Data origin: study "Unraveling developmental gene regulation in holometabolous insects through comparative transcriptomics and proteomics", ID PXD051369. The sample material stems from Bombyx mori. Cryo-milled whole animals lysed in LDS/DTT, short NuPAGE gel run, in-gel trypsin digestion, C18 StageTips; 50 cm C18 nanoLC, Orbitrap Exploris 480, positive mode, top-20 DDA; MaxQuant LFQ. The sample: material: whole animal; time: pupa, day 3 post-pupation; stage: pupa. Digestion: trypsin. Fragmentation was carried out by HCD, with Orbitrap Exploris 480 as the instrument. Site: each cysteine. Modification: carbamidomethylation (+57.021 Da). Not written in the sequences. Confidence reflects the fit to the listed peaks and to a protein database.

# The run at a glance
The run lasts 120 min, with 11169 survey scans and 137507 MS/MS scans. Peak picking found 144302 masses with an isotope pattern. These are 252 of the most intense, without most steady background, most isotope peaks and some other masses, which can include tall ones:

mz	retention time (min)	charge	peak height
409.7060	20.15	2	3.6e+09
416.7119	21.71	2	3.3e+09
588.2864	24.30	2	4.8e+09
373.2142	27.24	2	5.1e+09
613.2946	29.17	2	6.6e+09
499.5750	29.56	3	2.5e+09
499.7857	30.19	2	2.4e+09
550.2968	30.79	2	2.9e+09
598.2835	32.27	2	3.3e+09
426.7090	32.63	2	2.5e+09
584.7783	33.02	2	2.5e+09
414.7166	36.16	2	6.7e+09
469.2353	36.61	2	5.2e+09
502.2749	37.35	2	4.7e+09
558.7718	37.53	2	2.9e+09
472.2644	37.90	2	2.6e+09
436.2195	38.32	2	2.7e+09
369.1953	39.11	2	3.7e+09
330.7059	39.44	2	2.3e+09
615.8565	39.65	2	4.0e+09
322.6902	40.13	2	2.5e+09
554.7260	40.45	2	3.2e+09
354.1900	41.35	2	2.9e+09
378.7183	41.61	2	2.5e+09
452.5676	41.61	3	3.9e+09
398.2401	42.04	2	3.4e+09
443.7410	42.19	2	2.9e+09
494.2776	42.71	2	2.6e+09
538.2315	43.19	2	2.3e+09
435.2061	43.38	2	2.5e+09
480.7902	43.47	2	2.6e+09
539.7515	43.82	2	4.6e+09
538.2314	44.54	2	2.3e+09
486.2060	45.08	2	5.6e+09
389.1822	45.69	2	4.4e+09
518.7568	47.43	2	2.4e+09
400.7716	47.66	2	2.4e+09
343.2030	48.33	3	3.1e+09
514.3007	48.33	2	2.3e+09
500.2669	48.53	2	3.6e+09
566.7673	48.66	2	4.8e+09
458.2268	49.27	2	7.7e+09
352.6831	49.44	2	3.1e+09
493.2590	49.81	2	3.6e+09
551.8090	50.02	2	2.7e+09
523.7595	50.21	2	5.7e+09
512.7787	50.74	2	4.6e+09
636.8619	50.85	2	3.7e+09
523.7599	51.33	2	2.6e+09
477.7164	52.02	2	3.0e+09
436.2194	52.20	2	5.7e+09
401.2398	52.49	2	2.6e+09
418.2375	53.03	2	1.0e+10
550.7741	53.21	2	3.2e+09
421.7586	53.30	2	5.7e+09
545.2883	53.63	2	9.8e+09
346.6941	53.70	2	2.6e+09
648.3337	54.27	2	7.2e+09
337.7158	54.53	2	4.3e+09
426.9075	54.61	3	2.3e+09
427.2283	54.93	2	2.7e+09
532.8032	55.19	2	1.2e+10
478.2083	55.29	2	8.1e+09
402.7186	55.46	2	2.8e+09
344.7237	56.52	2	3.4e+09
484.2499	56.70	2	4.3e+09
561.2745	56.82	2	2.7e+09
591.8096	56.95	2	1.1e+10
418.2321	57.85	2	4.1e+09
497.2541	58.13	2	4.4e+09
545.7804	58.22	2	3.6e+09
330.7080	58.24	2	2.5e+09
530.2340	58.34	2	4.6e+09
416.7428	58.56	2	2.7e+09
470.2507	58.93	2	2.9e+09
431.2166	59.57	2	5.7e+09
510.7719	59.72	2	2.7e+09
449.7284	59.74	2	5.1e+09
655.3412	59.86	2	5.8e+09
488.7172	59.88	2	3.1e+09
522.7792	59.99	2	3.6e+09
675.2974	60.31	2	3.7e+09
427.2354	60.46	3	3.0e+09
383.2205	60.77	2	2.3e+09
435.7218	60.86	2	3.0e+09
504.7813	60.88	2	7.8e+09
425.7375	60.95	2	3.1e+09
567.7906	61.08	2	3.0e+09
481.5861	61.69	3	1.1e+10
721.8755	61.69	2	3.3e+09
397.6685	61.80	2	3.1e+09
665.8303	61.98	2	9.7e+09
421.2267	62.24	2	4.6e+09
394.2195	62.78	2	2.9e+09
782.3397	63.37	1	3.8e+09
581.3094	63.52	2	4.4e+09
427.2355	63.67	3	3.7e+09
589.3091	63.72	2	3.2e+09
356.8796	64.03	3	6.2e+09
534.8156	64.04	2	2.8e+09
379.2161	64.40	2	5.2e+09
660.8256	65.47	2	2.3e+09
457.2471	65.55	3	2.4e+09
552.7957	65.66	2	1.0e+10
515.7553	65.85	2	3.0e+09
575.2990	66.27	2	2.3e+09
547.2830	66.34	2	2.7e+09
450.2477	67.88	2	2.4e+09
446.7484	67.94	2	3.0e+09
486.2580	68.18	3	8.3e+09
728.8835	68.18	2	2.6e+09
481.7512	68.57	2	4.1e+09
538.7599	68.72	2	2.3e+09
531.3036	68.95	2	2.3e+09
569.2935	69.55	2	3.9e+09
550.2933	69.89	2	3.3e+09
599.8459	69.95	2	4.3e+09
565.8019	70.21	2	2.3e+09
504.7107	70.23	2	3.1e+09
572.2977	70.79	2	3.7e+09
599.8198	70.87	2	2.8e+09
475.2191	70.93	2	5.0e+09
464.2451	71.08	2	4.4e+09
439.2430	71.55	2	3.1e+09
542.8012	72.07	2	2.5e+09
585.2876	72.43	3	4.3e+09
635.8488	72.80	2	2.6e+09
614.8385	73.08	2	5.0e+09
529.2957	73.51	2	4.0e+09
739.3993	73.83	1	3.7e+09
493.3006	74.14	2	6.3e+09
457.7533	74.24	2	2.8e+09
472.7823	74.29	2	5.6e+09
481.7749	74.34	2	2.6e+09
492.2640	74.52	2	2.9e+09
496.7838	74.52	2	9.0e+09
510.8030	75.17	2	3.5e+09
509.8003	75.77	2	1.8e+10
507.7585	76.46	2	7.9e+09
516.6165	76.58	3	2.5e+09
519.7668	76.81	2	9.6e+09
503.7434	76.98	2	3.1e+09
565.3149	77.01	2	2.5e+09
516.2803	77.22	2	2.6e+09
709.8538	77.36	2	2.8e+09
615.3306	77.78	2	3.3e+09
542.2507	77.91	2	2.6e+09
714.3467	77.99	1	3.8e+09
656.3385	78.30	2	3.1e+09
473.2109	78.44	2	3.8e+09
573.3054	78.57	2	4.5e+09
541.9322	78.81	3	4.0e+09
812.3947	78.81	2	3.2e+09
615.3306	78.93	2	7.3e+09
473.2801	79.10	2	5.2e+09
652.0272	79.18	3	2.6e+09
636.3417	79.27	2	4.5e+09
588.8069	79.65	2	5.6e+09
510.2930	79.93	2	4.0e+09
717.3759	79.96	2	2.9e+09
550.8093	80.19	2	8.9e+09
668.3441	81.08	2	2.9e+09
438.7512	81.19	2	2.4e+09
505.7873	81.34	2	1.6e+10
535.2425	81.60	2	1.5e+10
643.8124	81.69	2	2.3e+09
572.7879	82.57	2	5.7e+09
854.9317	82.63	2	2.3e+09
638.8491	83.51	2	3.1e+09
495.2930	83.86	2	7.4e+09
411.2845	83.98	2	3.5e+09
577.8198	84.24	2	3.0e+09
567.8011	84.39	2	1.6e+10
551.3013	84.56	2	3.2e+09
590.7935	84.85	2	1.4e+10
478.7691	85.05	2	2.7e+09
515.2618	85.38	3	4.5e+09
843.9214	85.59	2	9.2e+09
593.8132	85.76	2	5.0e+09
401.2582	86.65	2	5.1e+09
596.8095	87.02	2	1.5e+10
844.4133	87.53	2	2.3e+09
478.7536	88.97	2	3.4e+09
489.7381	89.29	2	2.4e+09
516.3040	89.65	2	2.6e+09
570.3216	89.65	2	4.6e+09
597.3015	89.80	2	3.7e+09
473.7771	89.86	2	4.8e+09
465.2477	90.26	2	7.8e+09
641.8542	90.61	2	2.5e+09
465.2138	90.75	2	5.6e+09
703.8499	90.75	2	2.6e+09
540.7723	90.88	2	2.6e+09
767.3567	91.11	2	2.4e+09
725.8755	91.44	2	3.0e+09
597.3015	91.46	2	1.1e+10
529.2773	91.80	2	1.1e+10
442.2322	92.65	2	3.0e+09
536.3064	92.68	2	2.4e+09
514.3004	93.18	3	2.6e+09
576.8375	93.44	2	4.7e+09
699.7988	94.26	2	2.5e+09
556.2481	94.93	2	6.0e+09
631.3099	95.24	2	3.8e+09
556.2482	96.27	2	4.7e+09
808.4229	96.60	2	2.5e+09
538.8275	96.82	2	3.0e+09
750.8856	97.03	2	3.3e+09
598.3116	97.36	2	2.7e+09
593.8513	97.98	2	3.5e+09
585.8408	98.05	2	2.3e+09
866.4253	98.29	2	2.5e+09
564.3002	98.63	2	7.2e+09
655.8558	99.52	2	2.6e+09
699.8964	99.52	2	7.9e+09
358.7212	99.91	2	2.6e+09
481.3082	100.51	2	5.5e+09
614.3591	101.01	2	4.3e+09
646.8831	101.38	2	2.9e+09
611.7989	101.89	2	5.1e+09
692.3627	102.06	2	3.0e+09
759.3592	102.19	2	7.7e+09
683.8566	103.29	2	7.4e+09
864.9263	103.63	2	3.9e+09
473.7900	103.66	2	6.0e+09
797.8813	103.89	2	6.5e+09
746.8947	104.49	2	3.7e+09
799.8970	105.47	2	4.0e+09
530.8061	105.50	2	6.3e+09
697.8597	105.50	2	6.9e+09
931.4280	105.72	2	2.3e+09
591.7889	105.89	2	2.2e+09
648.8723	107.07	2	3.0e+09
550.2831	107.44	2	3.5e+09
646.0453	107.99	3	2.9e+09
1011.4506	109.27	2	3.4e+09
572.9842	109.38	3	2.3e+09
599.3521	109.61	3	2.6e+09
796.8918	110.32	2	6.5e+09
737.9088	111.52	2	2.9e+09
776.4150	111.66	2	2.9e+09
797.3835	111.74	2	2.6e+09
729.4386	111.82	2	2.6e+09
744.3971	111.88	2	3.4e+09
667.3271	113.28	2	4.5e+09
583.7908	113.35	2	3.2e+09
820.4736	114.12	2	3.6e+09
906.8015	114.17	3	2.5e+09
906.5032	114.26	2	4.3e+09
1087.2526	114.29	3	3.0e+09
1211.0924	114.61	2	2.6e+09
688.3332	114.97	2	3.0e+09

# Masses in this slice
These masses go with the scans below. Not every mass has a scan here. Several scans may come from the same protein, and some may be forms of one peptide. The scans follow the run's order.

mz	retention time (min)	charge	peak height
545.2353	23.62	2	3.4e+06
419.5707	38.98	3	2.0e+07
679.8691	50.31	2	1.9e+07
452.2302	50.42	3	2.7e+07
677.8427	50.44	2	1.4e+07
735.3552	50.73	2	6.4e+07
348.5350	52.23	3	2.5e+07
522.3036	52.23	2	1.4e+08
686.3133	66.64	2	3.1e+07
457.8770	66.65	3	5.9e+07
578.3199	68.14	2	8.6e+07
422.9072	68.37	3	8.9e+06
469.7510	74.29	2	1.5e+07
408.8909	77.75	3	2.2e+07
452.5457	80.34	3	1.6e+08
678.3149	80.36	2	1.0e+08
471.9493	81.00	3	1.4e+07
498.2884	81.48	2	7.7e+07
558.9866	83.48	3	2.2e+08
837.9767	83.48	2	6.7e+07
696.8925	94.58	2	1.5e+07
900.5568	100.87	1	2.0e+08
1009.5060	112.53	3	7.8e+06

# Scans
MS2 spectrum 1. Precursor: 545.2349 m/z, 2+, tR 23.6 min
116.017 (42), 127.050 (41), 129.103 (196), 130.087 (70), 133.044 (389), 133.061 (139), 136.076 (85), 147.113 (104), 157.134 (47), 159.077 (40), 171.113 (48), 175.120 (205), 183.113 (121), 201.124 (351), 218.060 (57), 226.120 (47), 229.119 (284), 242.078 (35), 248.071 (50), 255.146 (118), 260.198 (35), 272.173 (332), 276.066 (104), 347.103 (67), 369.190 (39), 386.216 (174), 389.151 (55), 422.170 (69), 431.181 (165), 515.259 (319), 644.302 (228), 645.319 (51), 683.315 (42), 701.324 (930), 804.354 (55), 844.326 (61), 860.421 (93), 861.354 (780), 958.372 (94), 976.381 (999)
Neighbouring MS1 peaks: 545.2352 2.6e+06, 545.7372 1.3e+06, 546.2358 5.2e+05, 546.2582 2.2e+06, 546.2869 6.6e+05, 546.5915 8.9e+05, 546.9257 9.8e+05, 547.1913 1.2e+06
Hits: {"IDCGEENPR": "firm"}
Source protein: Endothelial-monocyte activating polypeptide II (692809, Q2F6A4)
Fragment ions: y1 175.120 | y2 272.173 | y3 386.216 | y4 515.259 | y5 644.302 | y6 701.324 | y7 861.354 | y7 2+ 431.181 | y8 976.381 | b2 229.119 | b3 389.151 | y2-NH3 255.146 | y3-NH3 369.190 | y6-H2O 683.315 | y7-NH3 844.326 | y8-H2O 958.372 | a2 201.124 | internal CG 218.060 | internal DC-CO 248.071 | internal DC 276.066 | internal CGE 347.103 | immonium C(cam) 133.044

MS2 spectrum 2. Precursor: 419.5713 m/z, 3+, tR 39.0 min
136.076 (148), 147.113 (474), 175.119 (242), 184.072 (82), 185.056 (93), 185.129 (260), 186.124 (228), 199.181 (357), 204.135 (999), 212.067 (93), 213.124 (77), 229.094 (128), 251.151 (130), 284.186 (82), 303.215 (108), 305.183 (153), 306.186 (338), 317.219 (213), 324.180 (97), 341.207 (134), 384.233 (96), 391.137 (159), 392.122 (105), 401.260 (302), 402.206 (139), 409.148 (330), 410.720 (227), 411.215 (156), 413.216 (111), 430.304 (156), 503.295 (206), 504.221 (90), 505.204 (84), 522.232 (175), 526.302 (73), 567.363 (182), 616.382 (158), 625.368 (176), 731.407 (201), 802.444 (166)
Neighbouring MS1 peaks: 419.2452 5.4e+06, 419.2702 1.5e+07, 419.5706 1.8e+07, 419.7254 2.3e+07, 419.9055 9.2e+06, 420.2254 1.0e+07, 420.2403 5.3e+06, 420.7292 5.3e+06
Hits: {"LINNADIAEKR": "firm"}
Source protein: Endothelial-monocyte activating polypeptide II (692809, Q2F6A4)
Fragment ions: y1 175.119 | y2 303.215 | y4 503.295 | y5 616.382 | y6 731.407 | y7 802.444 | b5 526.302 | a2 199.181

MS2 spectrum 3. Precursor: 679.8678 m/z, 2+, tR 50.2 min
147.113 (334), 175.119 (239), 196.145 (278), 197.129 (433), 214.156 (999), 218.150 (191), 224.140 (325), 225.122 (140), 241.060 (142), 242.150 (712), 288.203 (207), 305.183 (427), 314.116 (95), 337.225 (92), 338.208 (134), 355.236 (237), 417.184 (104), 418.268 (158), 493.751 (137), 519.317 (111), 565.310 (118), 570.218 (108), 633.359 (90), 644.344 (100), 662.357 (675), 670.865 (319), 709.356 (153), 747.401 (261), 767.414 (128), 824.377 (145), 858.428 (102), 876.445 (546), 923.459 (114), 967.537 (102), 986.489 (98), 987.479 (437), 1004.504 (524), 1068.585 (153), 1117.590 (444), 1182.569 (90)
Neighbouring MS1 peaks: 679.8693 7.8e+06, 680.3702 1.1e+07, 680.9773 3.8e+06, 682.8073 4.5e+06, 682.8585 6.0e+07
Hits: {"QLIQENNTLSAK": "firm"}
Source protein: Endothelial-monocyte activating polypeptide II (692809, Q2F6A4)
Fragment ions: y1 147.113 | y2 218.150 | y3 305.183 | y4 418.268 | y5 519.317 | y6 633.359 | y7 747.401 | y8 876.445 | y9 1004.504 | y10 1117.590 | b2 242.150 | b3 355.236 | y8-H2O 858.428 | y9-H2O 986.489 | y9-NH3 987.479 | y9-H2O 2+ 493.751 | b2-H2O 224.140 | b2-NH3 225.122 | b3-H2O 337.225 | b3-NH3 338.208 | b6-NH3 709.356 | b8-H2O 923.459 | a2 214.156 | parent-H2O 2+ 670.865

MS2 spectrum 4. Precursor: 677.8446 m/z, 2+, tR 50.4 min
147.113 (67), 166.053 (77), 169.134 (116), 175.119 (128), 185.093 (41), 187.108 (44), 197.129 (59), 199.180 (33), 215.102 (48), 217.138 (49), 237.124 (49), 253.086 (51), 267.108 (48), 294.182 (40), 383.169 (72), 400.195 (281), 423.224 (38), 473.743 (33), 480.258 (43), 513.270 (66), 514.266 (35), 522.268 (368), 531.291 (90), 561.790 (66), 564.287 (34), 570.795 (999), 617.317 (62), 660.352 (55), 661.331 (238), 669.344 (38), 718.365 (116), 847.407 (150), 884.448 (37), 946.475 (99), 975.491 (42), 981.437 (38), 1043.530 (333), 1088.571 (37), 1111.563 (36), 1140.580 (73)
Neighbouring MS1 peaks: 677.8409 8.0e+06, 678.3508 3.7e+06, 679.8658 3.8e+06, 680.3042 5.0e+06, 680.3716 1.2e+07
Hits: {"VDPPVETHTFGR": "firm"}
Source protein: DUF1907 domain-containing protein (101745847, A0A8R2QUA0)
Fragment ions: y1 175.119 | y4 480.258 | y5 617.317 | y6 718.365 | y7 847.407 | y8 946.475 | y8 2+ 473.743 | y9 1043.530 | y9 2+ 522.268 | y10 1140.580 | y10 2+ 570.795 | b2 215.102 | y10-H2O 2+ 561.790 | a2 187.108 | internal PV-CO 169.134 | internal PV 197.129 | internal PPV 294.182 | internal PPVE 423.224 | internal PPVETH 661.331

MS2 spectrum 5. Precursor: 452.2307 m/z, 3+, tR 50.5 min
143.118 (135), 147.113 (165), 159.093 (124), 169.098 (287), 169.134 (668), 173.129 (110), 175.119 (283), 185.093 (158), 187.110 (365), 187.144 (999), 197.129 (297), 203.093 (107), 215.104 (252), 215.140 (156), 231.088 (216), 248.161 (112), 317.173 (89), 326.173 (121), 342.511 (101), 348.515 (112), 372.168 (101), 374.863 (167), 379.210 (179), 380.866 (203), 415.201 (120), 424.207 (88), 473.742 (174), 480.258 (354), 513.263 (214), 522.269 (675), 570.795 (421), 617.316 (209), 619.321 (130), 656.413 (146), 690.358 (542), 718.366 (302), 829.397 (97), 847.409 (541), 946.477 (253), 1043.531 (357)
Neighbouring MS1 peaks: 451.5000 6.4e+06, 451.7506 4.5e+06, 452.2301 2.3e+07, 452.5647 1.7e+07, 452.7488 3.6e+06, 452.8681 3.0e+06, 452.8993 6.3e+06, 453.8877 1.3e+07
Same neutral mass as scan 4, in a different charge state and at about the same time. The peaks in common include that scan's y5, y6, y7, y8, y8 2+, y9, y9 2+ and y10 2+.
Hits: {"VDPPVETHTFGR": "firm"}
Source protein: DUF1907 domain-containing protein (101745847, A0A8R2QUA0)
Fragment ions: y1 175.119 | y3 379.210 | y4 480.258 | y5 617.316 | y6 718.366 | y7 847.409 | y7 2+ 424.207 | y8 946.477 | y8 2+ 473.742 | y9 1043.531 | y9 2+ 522.269 | y9 3+ 348.515 | y10 2+ 570.795 | y10 3+ 380.866 | b2 215.104 | y7-H2O 829.397 | y7-H2O 2+ 415.201 | y9-H2O 2+ 513.263 | a2 187.110 | internal PV-CO 169.134 | internal PV 197.129 | internal PVE 326.173

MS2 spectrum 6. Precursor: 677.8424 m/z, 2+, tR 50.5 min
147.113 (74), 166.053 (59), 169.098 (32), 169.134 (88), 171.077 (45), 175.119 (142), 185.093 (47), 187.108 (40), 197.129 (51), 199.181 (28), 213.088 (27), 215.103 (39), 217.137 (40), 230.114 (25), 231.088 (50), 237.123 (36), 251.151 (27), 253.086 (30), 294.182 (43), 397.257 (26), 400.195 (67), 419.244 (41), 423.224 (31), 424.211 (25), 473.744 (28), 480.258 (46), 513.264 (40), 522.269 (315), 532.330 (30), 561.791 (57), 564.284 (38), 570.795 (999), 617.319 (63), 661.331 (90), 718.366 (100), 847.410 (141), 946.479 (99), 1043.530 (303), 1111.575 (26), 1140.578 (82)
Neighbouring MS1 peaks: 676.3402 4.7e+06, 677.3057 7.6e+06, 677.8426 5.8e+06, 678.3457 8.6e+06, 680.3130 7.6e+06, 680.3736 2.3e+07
The same neutral mass as scan 5, at another charge and at about the same time. The peaks in common include scan 5's y6, y7, y7 2+, y8, y8 2+, y9, y9 2+ and y10 2+.
Hits: {"VDPPVETHTFGR": "firm"}
Source protein: DUF1907 domain-containing protein (101745847, A0A8R2QUA0)
Fragment ions: y1 175.119 | y4 480.258 | y5 617.319 | y6 718.366 | y7 847.410 | y7 2+ 424.211 | y8 946.479 | y8 2+ 473.744 | y9 1043.530 | y9 2+ 522.269 | y10 1140.578 | y10 2+ 570.795 | b2 215.103 | y9-H2O 2+ 513.264 | y10-H2O 2+ 561.791 | a2 187.108 | internal PV-CO 169.134 | internal DP-CO 185.093 | internal PV 197.129 | internal DP 213.088 | internal PPV 294.182 | internal PPVE 423.224 | internal PPVETH 661.331

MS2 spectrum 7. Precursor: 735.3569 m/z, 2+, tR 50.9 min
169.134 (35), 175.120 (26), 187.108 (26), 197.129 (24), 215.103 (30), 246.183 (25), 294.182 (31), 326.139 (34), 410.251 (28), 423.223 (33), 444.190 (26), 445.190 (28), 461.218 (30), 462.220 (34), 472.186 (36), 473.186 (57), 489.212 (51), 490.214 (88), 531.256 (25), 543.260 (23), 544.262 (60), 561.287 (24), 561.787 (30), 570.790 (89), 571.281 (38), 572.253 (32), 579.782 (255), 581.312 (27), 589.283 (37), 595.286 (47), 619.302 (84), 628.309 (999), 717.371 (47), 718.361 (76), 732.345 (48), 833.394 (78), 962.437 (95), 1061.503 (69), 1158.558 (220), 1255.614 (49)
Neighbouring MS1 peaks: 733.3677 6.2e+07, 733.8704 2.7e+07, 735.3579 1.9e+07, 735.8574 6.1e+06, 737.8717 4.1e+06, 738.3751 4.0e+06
Against scan 4, the neutral mass is about 115.02 Da heavier. Shared peaks include that scan's b2. Shifted by that mass: scan 4's y4 to 595.286 (y5 here), y5 to 732.345 (y6 here), y6 to 833.394 (y7 here), y7 to 962.437 (y8 here), y8 to 1061.503 (y9 here).
Hits: {"VDPPVETHTFGRD": "firm"}
Source protein: DUF1907 domain-containing protein (101745847, A0A8R2QUA0)
Fragment ions: y5 595.286 | y6 732.345 | y7 833.394 | y8 962.437 | y9 1061.503 | y9 2+ 531.256 | y10 1158.558 | y10 2+ 579.782 | y11 1255.614 | y11 2+ 628.309 | b2 215.103 | a2 187.108 | internal PV-CO 169.134 | internal PV 197.129 | internal PPV 294.182 | internal PPVE 423.223

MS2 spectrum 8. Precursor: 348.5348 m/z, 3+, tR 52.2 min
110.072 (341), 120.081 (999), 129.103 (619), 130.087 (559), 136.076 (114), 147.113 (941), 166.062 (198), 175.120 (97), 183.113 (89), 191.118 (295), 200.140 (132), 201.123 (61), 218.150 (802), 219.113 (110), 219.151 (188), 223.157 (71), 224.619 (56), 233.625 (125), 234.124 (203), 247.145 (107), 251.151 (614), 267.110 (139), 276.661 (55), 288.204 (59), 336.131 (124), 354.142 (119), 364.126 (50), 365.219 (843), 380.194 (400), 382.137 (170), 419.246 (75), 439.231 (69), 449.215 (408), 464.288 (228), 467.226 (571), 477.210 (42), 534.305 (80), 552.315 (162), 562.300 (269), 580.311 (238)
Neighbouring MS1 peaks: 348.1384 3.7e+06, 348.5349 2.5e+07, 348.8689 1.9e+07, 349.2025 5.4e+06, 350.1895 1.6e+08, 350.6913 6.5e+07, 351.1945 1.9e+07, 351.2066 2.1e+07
Hits: {"IHESLVFAK": "firm"}
Source protein: Microvitellogenin-like (A0A8R2C9P5)
Fragment ions: y1 147.113 | y2 218.150 | y3 365.219 | y3 2+ 183.113 | y4 464.288 | b2 251.151 | b3 380.194 | b4 467.226 | b5 580.311 | y1-H2O 129.103 | y1-NH3 130.087 | y2-H2O 200.140 | y2-NH3 201.123 | b4-H2O 449.215 | b5-H2O 562.300 | a2 223.157 | a4 439.231 | a5 552.315 | internal FA-CO 191.118 | internal FA 219.113 | internal VF-CO 219.151 | internal VF 247.145 | internal HE 267.110 | internal HES-H2O 336.131 | internal HES 354.142 | immonium H 110.072 | immonium F 120.081

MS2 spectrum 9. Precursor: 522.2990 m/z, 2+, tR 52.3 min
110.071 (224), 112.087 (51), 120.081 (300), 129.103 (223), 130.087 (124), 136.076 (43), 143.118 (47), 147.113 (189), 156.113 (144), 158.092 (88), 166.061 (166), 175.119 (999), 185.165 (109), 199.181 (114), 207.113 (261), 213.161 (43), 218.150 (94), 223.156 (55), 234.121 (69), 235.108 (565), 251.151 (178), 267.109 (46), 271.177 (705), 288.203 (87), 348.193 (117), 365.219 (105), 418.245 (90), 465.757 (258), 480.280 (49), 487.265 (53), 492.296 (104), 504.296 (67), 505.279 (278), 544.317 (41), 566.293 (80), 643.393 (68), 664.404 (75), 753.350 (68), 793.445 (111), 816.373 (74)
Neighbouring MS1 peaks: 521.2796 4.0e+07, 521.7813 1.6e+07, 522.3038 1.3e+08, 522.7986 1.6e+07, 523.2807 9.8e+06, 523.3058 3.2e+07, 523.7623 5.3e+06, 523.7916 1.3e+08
The same neutral mass as scan 8, in a different charge state and at about the same time. The peaks in common include scan 8's b2, y1, y2 and y3.
Hits: {"IHESLVFAK": "firm"}
Source protein: Microvitellogenin-like (A0A8R2C9P5)
Fragment ions: y1 147.113 | y2 218.150 | y3 365.219 | y6 664.404 | y7 793.445 | y8 2+ 465.757 | b2 251.151 | y1-H2O 129.103 | y1-NH3 130.087 | y3-NH3 348.193 | a2 223.156 | immonium H 110.071 | immonium F 120.081

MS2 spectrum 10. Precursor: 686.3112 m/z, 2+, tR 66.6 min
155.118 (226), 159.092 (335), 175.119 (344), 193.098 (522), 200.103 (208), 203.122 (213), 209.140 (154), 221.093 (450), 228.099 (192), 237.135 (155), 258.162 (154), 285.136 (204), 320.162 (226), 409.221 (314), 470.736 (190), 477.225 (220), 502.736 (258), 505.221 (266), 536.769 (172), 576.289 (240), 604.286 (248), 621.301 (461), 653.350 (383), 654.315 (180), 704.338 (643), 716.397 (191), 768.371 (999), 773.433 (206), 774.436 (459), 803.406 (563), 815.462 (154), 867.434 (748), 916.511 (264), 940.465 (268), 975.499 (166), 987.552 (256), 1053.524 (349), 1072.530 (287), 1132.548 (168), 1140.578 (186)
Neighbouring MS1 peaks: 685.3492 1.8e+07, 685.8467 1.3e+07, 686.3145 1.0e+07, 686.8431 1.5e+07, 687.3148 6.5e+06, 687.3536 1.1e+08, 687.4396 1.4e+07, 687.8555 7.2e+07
Hits: {"GYFHVM(ox)PDFSR": "firm"}
Source protein: DUF1907 domain-containing protein (101745847, A0A8R2QUA0)
Fragment ions: y1 175.119 | y3 409.221 | y5 621.301 | y8 2+ 502.736 | b2 221.093 | b4 505.221 | b5 604.286 | y6-CH4SO 704.338 | y7-CH4SO 803.406 | y8-CH4SO 940.465 | y8-CH4SO 2+ 470.736 | a2 193.098 | a4 477.225 | parent-CH4SO 2+ 654.315

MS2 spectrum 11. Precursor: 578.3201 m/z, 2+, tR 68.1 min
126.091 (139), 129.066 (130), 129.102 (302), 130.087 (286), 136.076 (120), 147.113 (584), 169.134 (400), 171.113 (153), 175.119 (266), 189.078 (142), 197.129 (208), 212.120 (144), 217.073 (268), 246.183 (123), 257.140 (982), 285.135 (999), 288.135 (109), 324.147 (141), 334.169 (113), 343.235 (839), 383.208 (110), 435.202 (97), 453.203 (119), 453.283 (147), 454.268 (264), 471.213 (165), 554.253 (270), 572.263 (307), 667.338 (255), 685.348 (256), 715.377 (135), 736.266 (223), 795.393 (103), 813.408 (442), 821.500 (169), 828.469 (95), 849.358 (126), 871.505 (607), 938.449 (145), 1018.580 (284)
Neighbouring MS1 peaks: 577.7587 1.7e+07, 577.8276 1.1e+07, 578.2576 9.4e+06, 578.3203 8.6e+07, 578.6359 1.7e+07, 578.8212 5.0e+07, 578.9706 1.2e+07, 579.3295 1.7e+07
Hits: {"HFWTIQPVK": "firm"}
Source protein: Microvitellogenin-like (A0A8R2C9P5)
Fragment ions: y1 147.113 | y2 246.183 | y3 343.235 | y7 871.505 | y8 1018.580 | b2 285.135 | b3 471.213 | b4 572.263 | b5 685.348 | b6 813.408 | y1-H2O 129.102 | y1-NH3 130.087 | y4-H2O 453.283 | y4-NH3 454.268 | b3-H2O 453.203 | b4-H2O 554.253 | b5-H2O 667.338 | b5-H2O 2+ 334.169 | b6-H2O 795.393 | a2 257.140 | internal PV-CO 169.134 | internal PV 197.129 | internal WT 288.135 | internal FWT 435.202

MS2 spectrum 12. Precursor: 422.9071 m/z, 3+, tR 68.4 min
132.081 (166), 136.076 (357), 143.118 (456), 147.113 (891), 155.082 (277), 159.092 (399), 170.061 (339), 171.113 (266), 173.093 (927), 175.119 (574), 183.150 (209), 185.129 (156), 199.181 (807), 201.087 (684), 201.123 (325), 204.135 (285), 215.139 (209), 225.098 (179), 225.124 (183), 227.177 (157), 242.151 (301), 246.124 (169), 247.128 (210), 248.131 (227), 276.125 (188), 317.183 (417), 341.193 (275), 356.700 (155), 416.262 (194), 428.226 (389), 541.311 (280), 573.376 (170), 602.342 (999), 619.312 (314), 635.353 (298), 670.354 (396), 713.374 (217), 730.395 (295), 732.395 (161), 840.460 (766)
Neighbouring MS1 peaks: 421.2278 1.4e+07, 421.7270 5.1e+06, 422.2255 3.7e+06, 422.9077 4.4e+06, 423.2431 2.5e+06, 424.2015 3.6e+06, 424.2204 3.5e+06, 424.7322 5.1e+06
Hits: {"AELIGLEISHGK": "firm"}
Source protein: Endothelial-monocyte activating polypeptide II (692809, Q2F6A4)
Fragment ions: y1 147.113 | y2 204.135 | y3 341.193 | y4 428.226 | y5 541.311 | y6 670.354 | y8 840.460 | b2 201.087 | a2 173.093

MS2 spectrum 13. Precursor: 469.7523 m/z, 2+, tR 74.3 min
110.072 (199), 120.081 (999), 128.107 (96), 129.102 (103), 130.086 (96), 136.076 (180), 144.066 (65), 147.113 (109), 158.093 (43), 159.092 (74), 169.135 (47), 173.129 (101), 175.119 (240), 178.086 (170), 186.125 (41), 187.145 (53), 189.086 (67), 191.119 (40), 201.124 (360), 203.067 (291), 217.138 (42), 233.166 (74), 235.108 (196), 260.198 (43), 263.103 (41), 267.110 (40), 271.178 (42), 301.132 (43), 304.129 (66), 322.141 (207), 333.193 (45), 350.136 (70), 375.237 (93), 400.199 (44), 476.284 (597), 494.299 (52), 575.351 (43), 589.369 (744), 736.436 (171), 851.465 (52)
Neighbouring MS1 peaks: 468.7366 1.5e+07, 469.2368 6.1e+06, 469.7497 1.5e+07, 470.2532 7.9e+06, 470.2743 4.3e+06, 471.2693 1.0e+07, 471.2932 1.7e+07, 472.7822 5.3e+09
Hits: {"SN(deam)FITSIR": "firm"}
Source protein: DUF1907 domain-containing protein (101745847, A0A8R2QUA0)
Fragment ions: y1 175.119 | y3 375.237 | y4 476.284 | y5 589.369 | y6 736.436 | y7 851.465 | b2 203.067 | b3 350.136 | y1-NH3 158.093 | y2-NH3 271.178 | a3 322.141 | internal SI-CO 173.129 | internal TS 189.086 | internal SI 201.124 | internal N(deam)F-CO 235.108 | internal N(deam)F 263.103 | immonium F 120.081

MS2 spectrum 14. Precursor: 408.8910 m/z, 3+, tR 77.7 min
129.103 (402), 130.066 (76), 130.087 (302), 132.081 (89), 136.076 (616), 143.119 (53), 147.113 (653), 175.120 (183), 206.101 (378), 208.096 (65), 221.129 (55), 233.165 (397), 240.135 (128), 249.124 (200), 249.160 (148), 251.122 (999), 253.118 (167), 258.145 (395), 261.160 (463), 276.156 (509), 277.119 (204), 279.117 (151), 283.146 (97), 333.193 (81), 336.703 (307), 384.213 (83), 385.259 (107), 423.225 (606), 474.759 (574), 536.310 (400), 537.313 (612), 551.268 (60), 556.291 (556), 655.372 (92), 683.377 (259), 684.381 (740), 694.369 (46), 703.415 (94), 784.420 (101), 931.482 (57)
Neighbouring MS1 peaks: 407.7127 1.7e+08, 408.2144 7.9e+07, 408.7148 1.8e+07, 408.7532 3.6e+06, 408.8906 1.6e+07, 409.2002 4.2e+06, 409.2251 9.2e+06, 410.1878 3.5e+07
Hits: {"LYFEMRPLR": "good"}
Source protein: Microvitellogenin-like (A0A8R2C9P5)
Fragment ions: y1 175.120 | y3 385.259 | y5 2+ 336.703 | y7 2+ 474.759 | y8 2+ 556.291 | y5-NH3 655.372 | y6-NH3 784.420 | y7-NH3 931.482 | a2 249.160 | immonium Y 136.076

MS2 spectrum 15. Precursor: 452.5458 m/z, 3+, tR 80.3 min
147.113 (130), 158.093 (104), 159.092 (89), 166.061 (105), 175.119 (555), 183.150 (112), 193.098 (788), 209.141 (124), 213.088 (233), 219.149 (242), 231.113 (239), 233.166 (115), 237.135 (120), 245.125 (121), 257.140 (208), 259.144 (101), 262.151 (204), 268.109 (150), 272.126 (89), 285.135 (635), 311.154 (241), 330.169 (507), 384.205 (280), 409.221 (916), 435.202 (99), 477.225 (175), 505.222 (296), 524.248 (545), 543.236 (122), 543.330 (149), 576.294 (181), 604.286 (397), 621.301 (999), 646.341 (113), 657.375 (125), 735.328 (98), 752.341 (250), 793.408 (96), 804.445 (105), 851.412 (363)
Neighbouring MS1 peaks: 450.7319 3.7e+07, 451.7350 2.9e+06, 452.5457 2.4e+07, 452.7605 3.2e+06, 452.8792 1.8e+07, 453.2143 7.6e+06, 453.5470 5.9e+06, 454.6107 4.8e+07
Against scan 10, this peptide measures about 15.99 Da lighter. Shared peaks include scan 10's b4, b5, y1, y3 and y5.
Hits: {"GYFHVMPDFSR": "firm"}
Source protein: DUF1907 domain-containing protein (101745847, A0A8R2QUA0)
Fragment ions: y1 175.119 | y2 262.151 | y3 409.221 | y4 524.248 | y5 621.301 | y5 2+ 311.154 | y6 752.341 | y7 851.412 | b4 505.222 | b5 604.286 | b6 735.328 | y1-NH3 158.093 | y2-NH3 245.125 | a2 193.098 | a4 477.225 | a5 576.294 | internal HV-CO 209.141 | internal PD 213.088 | internal HV 237.135 | internal FH-CO 257.140 | internal FH 285.135 | internal FHV 384.205

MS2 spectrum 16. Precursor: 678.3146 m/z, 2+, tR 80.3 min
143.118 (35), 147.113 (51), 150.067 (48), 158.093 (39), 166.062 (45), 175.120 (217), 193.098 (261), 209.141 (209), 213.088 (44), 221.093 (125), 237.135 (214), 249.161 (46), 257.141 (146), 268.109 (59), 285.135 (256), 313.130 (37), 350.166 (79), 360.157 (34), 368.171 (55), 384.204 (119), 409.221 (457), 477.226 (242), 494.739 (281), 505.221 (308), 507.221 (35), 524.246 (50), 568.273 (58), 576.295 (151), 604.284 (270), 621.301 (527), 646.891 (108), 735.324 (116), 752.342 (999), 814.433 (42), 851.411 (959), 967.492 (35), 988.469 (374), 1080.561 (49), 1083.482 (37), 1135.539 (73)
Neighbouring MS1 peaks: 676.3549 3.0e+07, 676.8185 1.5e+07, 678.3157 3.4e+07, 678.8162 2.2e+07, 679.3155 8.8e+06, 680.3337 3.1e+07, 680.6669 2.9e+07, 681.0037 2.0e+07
The same neutral mass as scan 15, at another charge and at about the same time. The peaks in common include scan 15's b5, b6, y1, y3, y4, y5, y6 and y7.
Hits: {"GYFHVMPDFSR": "firm"}
Source protein: DUF1907 domain-containing protein (101745847, A0A8R2QUA0)
Fragment ions: y1 175.120 | y3 409.221 | y4 524.246 | y5 621.301 | y6 752.342 | y7 851.411 | y8 988.469 | y8 2+ 494.739 | y9 1135.539 | y9 2+ 568.273 | b2 221.093 | b4 505.221 | b5 604.284 | b6 735.324 | b6 2+ 368.171 | y1-NH3 158.093 | y4-NH3 507.221 | a2 193.098 | a4 477.226 | a5 576.295 | internal HV-CO 209.141 | internal PD 213.088 | internal HV 237.135 | internal FH-CO 257.141 | internal FH 285.135 | internal PDF 360.157 | internal FHV 384.204

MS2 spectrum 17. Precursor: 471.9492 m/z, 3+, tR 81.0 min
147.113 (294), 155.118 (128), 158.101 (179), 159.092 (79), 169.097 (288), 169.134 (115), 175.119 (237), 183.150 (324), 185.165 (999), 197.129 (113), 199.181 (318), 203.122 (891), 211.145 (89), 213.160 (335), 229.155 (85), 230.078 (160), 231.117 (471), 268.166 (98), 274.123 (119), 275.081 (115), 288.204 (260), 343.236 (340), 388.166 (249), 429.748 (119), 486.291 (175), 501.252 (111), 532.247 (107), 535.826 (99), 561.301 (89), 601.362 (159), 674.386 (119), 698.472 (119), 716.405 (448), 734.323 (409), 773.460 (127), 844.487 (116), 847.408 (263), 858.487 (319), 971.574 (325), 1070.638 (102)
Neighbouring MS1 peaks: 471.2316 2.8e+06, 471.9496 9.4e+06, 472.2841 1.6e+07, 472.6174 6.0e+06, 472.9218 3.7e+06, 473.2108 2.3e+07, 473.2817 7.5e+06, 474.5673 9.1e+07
Hits: {"IVMVLCNLKPVK": "firm"}
Source protein: Endothelial-monocyte activating polypeptide II (692809, Q2F6A4)
Fragment ions: y1 147.113 | y3 343.236 | y7 858.487 | y7 2+ 429.748 | y8 971.574 | y8 2+ 486.291 | y9 1070.638 | y9 2+ 535.826 | b2 213.160 | y2-NH3 229.155 | a2 185.165 | internal LCN 388.166 | internal LCNL 501.252

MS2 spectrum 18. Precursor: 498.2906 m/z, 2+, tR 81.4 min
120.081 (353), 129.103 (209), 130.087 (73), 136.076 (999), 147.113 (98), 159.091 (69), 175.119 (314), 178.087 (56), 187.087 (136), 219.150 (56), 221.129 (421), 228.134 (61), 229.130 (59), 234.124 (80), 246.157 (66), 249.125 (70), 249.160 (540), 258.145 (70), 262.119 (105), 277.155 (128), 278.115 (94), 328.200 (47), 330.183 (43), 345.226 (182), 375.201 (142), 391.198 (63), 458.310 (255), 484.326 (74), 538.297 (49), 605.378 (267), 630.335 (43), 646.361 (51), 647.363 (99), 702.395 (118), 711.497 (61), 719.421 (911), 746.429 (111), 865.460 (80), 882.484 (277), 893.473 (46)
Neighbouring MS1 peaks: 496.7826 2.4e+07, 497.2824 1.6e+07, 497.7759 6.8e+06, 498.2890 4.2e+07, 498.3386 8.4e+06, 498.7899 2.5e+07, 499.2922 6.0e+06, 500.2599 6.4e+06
Hits: {"LYNFIVAR": "good"}
Source protein: Microvitellogenin-like (A0A8R2C9P5)
Fragment ions: y1 175.119 | y2 246.157 | y3 345.226 | y4 458.310 | y5 605.378 | y6 719.421 | y7 882.484 | b2 277.155 | b3 391.198 | y2-NH3 229.130 | y3-NH3 328.200 | y6-NH3 702.395 | y7-NH3 865.460 | a2 249.160 | internal NF-CO 234.124 | internal NF 262.119 | internal YN 278.115 | internal NFI 375.201 | immonium F 120.081 | immonium Y 136.076

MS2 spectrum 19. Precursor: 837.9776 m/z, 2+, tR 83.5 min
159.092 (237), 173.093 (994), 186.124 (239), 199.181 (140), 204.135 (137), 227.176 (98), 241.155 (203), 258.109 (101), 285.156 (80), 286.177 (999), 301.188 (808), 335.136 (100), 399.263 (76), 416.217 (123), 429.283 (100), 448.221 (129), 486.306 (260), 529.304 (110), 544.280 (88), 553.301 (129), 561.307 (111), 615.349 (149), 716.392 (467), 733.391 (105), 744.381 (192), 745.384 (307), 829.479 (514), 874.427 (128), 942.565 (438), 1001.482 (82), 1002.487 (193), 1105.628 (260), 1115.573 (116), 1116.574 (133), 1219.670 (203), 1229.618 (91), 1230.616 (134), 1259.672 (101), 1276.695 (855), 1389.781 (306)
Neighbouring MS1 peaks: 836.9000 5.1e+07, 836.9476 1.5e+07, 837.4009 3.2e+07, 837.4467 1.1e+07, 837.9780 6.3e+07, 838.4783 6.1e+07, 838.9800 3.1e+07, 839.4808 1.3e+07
Hits: {"TALLGNYLLTEGKPGK": "firm"}
Source protein: DUF1907 domain-containing protein (101745847, A0A8R2QUA0)
Fragment ions: y2 204.135 | y3 301.188 | y4 429.283 | y5 486.306 | y6 615.349 | y7 716.392 | y8 829.479 | y9 942.565 | y10 1105.628 | y11 1219.670 | y12 1276.695 | y13 1389.781 | b2 173.093 | b3 286.177 | b4 399.263 | b7 733.391 | y2-H2O 186.124 | y12-NH3 1259.672 | b6-NH3 553.301 | internal LL-CO 199.181 | internal LL 227.176 | internal LGN 285.156 | internal GNY 335.136 | internal TEGK 416.217 | internal LGNY 448.221

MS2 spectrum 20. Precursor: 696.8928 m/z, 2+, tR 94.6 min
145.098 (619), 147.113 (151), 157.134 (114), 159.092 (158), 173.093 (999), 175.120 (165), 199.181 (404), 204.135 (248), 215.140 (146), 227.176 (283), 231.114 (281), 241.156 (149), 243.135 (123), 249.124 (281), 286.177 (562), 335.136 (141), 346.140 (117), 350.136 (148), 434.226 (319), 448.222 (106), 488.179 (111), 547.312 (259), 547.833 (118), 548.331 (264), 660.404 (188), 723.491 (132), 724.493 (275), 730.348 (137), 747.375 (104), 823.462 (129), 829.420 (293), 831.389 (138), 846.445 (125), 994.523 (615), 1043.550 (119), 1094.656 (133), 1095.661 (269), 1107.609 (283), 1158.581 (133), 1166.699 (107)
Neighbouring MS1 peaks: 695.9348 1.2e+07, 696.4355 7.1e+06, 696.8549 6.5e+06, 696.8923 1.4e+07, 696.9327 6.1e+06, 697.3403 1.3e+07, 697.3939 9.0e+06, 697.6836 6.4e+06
Against scan 19, this peptide measures about 282.17 Da lighter. The peaks in common include scan 19's b2, b3 and y2. Shifted by that mass: scan 19's y4 to 147.113 (y1 here), y7 to 434.226 (y4 here), y8 to 547.312 (y5 here), y10 to 823.462 (y7 here), y12 to 994.523 (y9 here).
Hits: {"TALLGNYLLTEGK": "firm"}
Source protein: DUF1907 domain-containing protein (101745847, A0A8R2QUA0)
Fragment ions: y1 147.113 | y2 204.135 | y4 434.226 | y5 547.312 | y7 823.462 | y9 994.523 | y10 1107.609 | b2 173.093 | b3 286.177 | a2 145.098 | internal LL-CO 199.181 | internal LT 215.140 | internal LL 227.176 | internal GNY 335.136 | internal LGNY 448.222

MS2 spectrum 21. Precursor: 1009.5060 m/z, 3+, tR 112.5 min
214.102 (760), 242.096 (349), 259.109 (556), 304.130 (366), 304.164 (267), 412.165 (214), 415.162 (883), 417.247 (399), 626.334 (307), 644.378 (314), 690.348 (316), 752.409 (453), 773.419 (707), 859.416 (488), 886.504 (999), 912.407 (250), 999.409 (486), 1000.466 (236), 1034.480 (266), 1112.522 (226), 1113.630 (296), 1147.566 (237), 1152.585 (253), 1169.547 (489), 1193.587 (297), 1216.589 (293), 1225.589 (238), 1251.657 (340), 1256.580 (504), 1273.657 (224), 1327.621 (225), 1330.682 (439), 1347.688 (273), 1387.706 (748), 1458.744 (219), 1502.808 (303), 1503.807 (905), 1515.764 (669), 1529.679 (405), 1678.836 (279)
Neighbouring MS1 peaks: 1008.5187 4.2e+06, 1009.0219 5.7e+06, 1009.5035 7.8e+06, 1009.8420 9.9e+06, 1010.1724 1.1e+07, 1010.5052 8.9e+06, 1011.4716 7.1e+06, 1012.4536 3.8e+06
Hits: {"KFDEAVENTISLYGAGGCNIIEQVIER selected as M+1": "firm"}
Source protein: Microvitellogenin-like (A0A8R2C9P5)
Fragment ions: y2 304.164 | y3 417.247 | y5 644.378 | y6 773.419 | y7 886.504 | y9 1113.630 | y10 1273.657 | y11 1330.682 | y12 1387.706 | y13 1458.744 | y14 1515.764 | y15 1678.836 | b6 690.348 | b9 1034.480 | b10 1147.566 | b12 1347.688 | b11-H2O 1216.589

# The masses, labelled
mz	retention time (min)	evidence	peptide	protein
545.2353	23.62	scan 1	IDCGEENPR	Endothelial-monocyte activating polypeptide II (Q2F6A4)
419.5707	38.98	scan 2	LINNADIAEKR	Endothelial-monocyte activating polypeptide II (Q2F6A4)
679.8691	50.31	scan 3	QLIQENNTLSAK	Endothelial-monocyte activating polypeptide II (Q2F6A4)
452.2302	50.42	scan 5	VDPPVETHTFGR	DUF1907 domain-containing protein (A0A8R2QUA0)
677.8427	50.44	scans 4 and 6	VDPPVETHTFGR	DUF1907 domain-containing protein (A0A8R2QUA0)
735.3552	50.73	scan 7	VDPPVETHTFGRD	DUF1907 domain-containing protein (A0A8R2QUA0)
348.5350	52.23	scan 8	IHESLVFAK	Microvitellogenin-like (A0A8R2C9P5)
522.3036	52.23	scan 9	IHESLVFAK	Microvitellogenin-like (A0A8R2C9P5)
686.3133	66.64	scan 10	GYFHVM(ox)PDFSR	DUF1907 domain-containing protein (A0A8R2QUA0)
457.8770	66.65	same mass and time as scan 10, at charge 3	GYFHVM(ox)PDFSR	DUF1907 domain-containing protein (A0A8R2QUA0)
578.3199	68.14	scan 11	HFWTIQPVK	Microvitellogenin-like (A0A8R2C9P5)
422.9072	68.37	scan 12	AELIGLEISHGK	Endothelial-monocyte activating polypeptide II (Q2F6A4)
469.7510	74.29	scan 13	SN(deam)FITSIR	DUF1907 domain-containing protein (A0A8R2QUA0)
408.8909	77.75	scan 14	LYFEMRPLR	Microvitellogenin-like (A0A8R2C9P5)
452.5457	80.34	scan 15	GYFHVMPDFSR	DUF1907 domain-containing protein (A0A8R2QUA0)
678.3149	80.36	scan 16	GYFHVMPDFSR	DUF1907 domain-containing protein (A0A8R2QUA0)
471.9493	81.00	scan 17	IVMVLCNLKPVK	Endothelial-monocyte activating polypeptide II (Q2F6A4)
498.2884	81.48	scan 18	LYNFIVAR	Microvitellogenin-like (A0A8R2C9P5)
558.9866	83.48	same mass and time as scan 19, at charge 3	TALLGNYLLTEGKPGK	DUF1907 domain-containing protein (A0A8R2QUA0)
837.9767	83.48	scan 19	TALLGNYLLTEGKPGK	DUF1907 domain-containing protein (A0A8R2QUA0)
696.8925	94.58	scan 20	TALLGNYLLTEGK	DUF1907 domain-containing protein (A0A8R2QUA0)
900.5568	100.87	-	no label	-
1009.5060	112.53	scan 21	KFDEAVENTISLYGAGGCNIIEQVIER selected as M+1	Microvitellogenin-like (A0A8R2C9P5)

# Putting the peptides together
- Scans 1, 2, 3, 12 and 17: 5 peptides of Endothelial-monocyte activating polypeptide II (692809, Q2F6A4). These scans cover residues 19-29, 51-62, 68-79, 166-174 and 193-204 of its 299 residues.
- Scans 4, 5, 6, 7, 10, 13, 15, 16, 19 and 20: 6 peptides of DUF1907 domain-containing protein (101745847, A0A8R2QUA0). These scans cover residues 189-204, 217-224, 249-259 and 341-353 of its 353 residues.
- Scans 8, 9, 11, 14, 18 and 21: 5 peptides of Microvitellogenin-like (A0A8R2C9P5). These scans cover residues 76-110, 145-153, 202-210 and 240-248 of its 300 residues.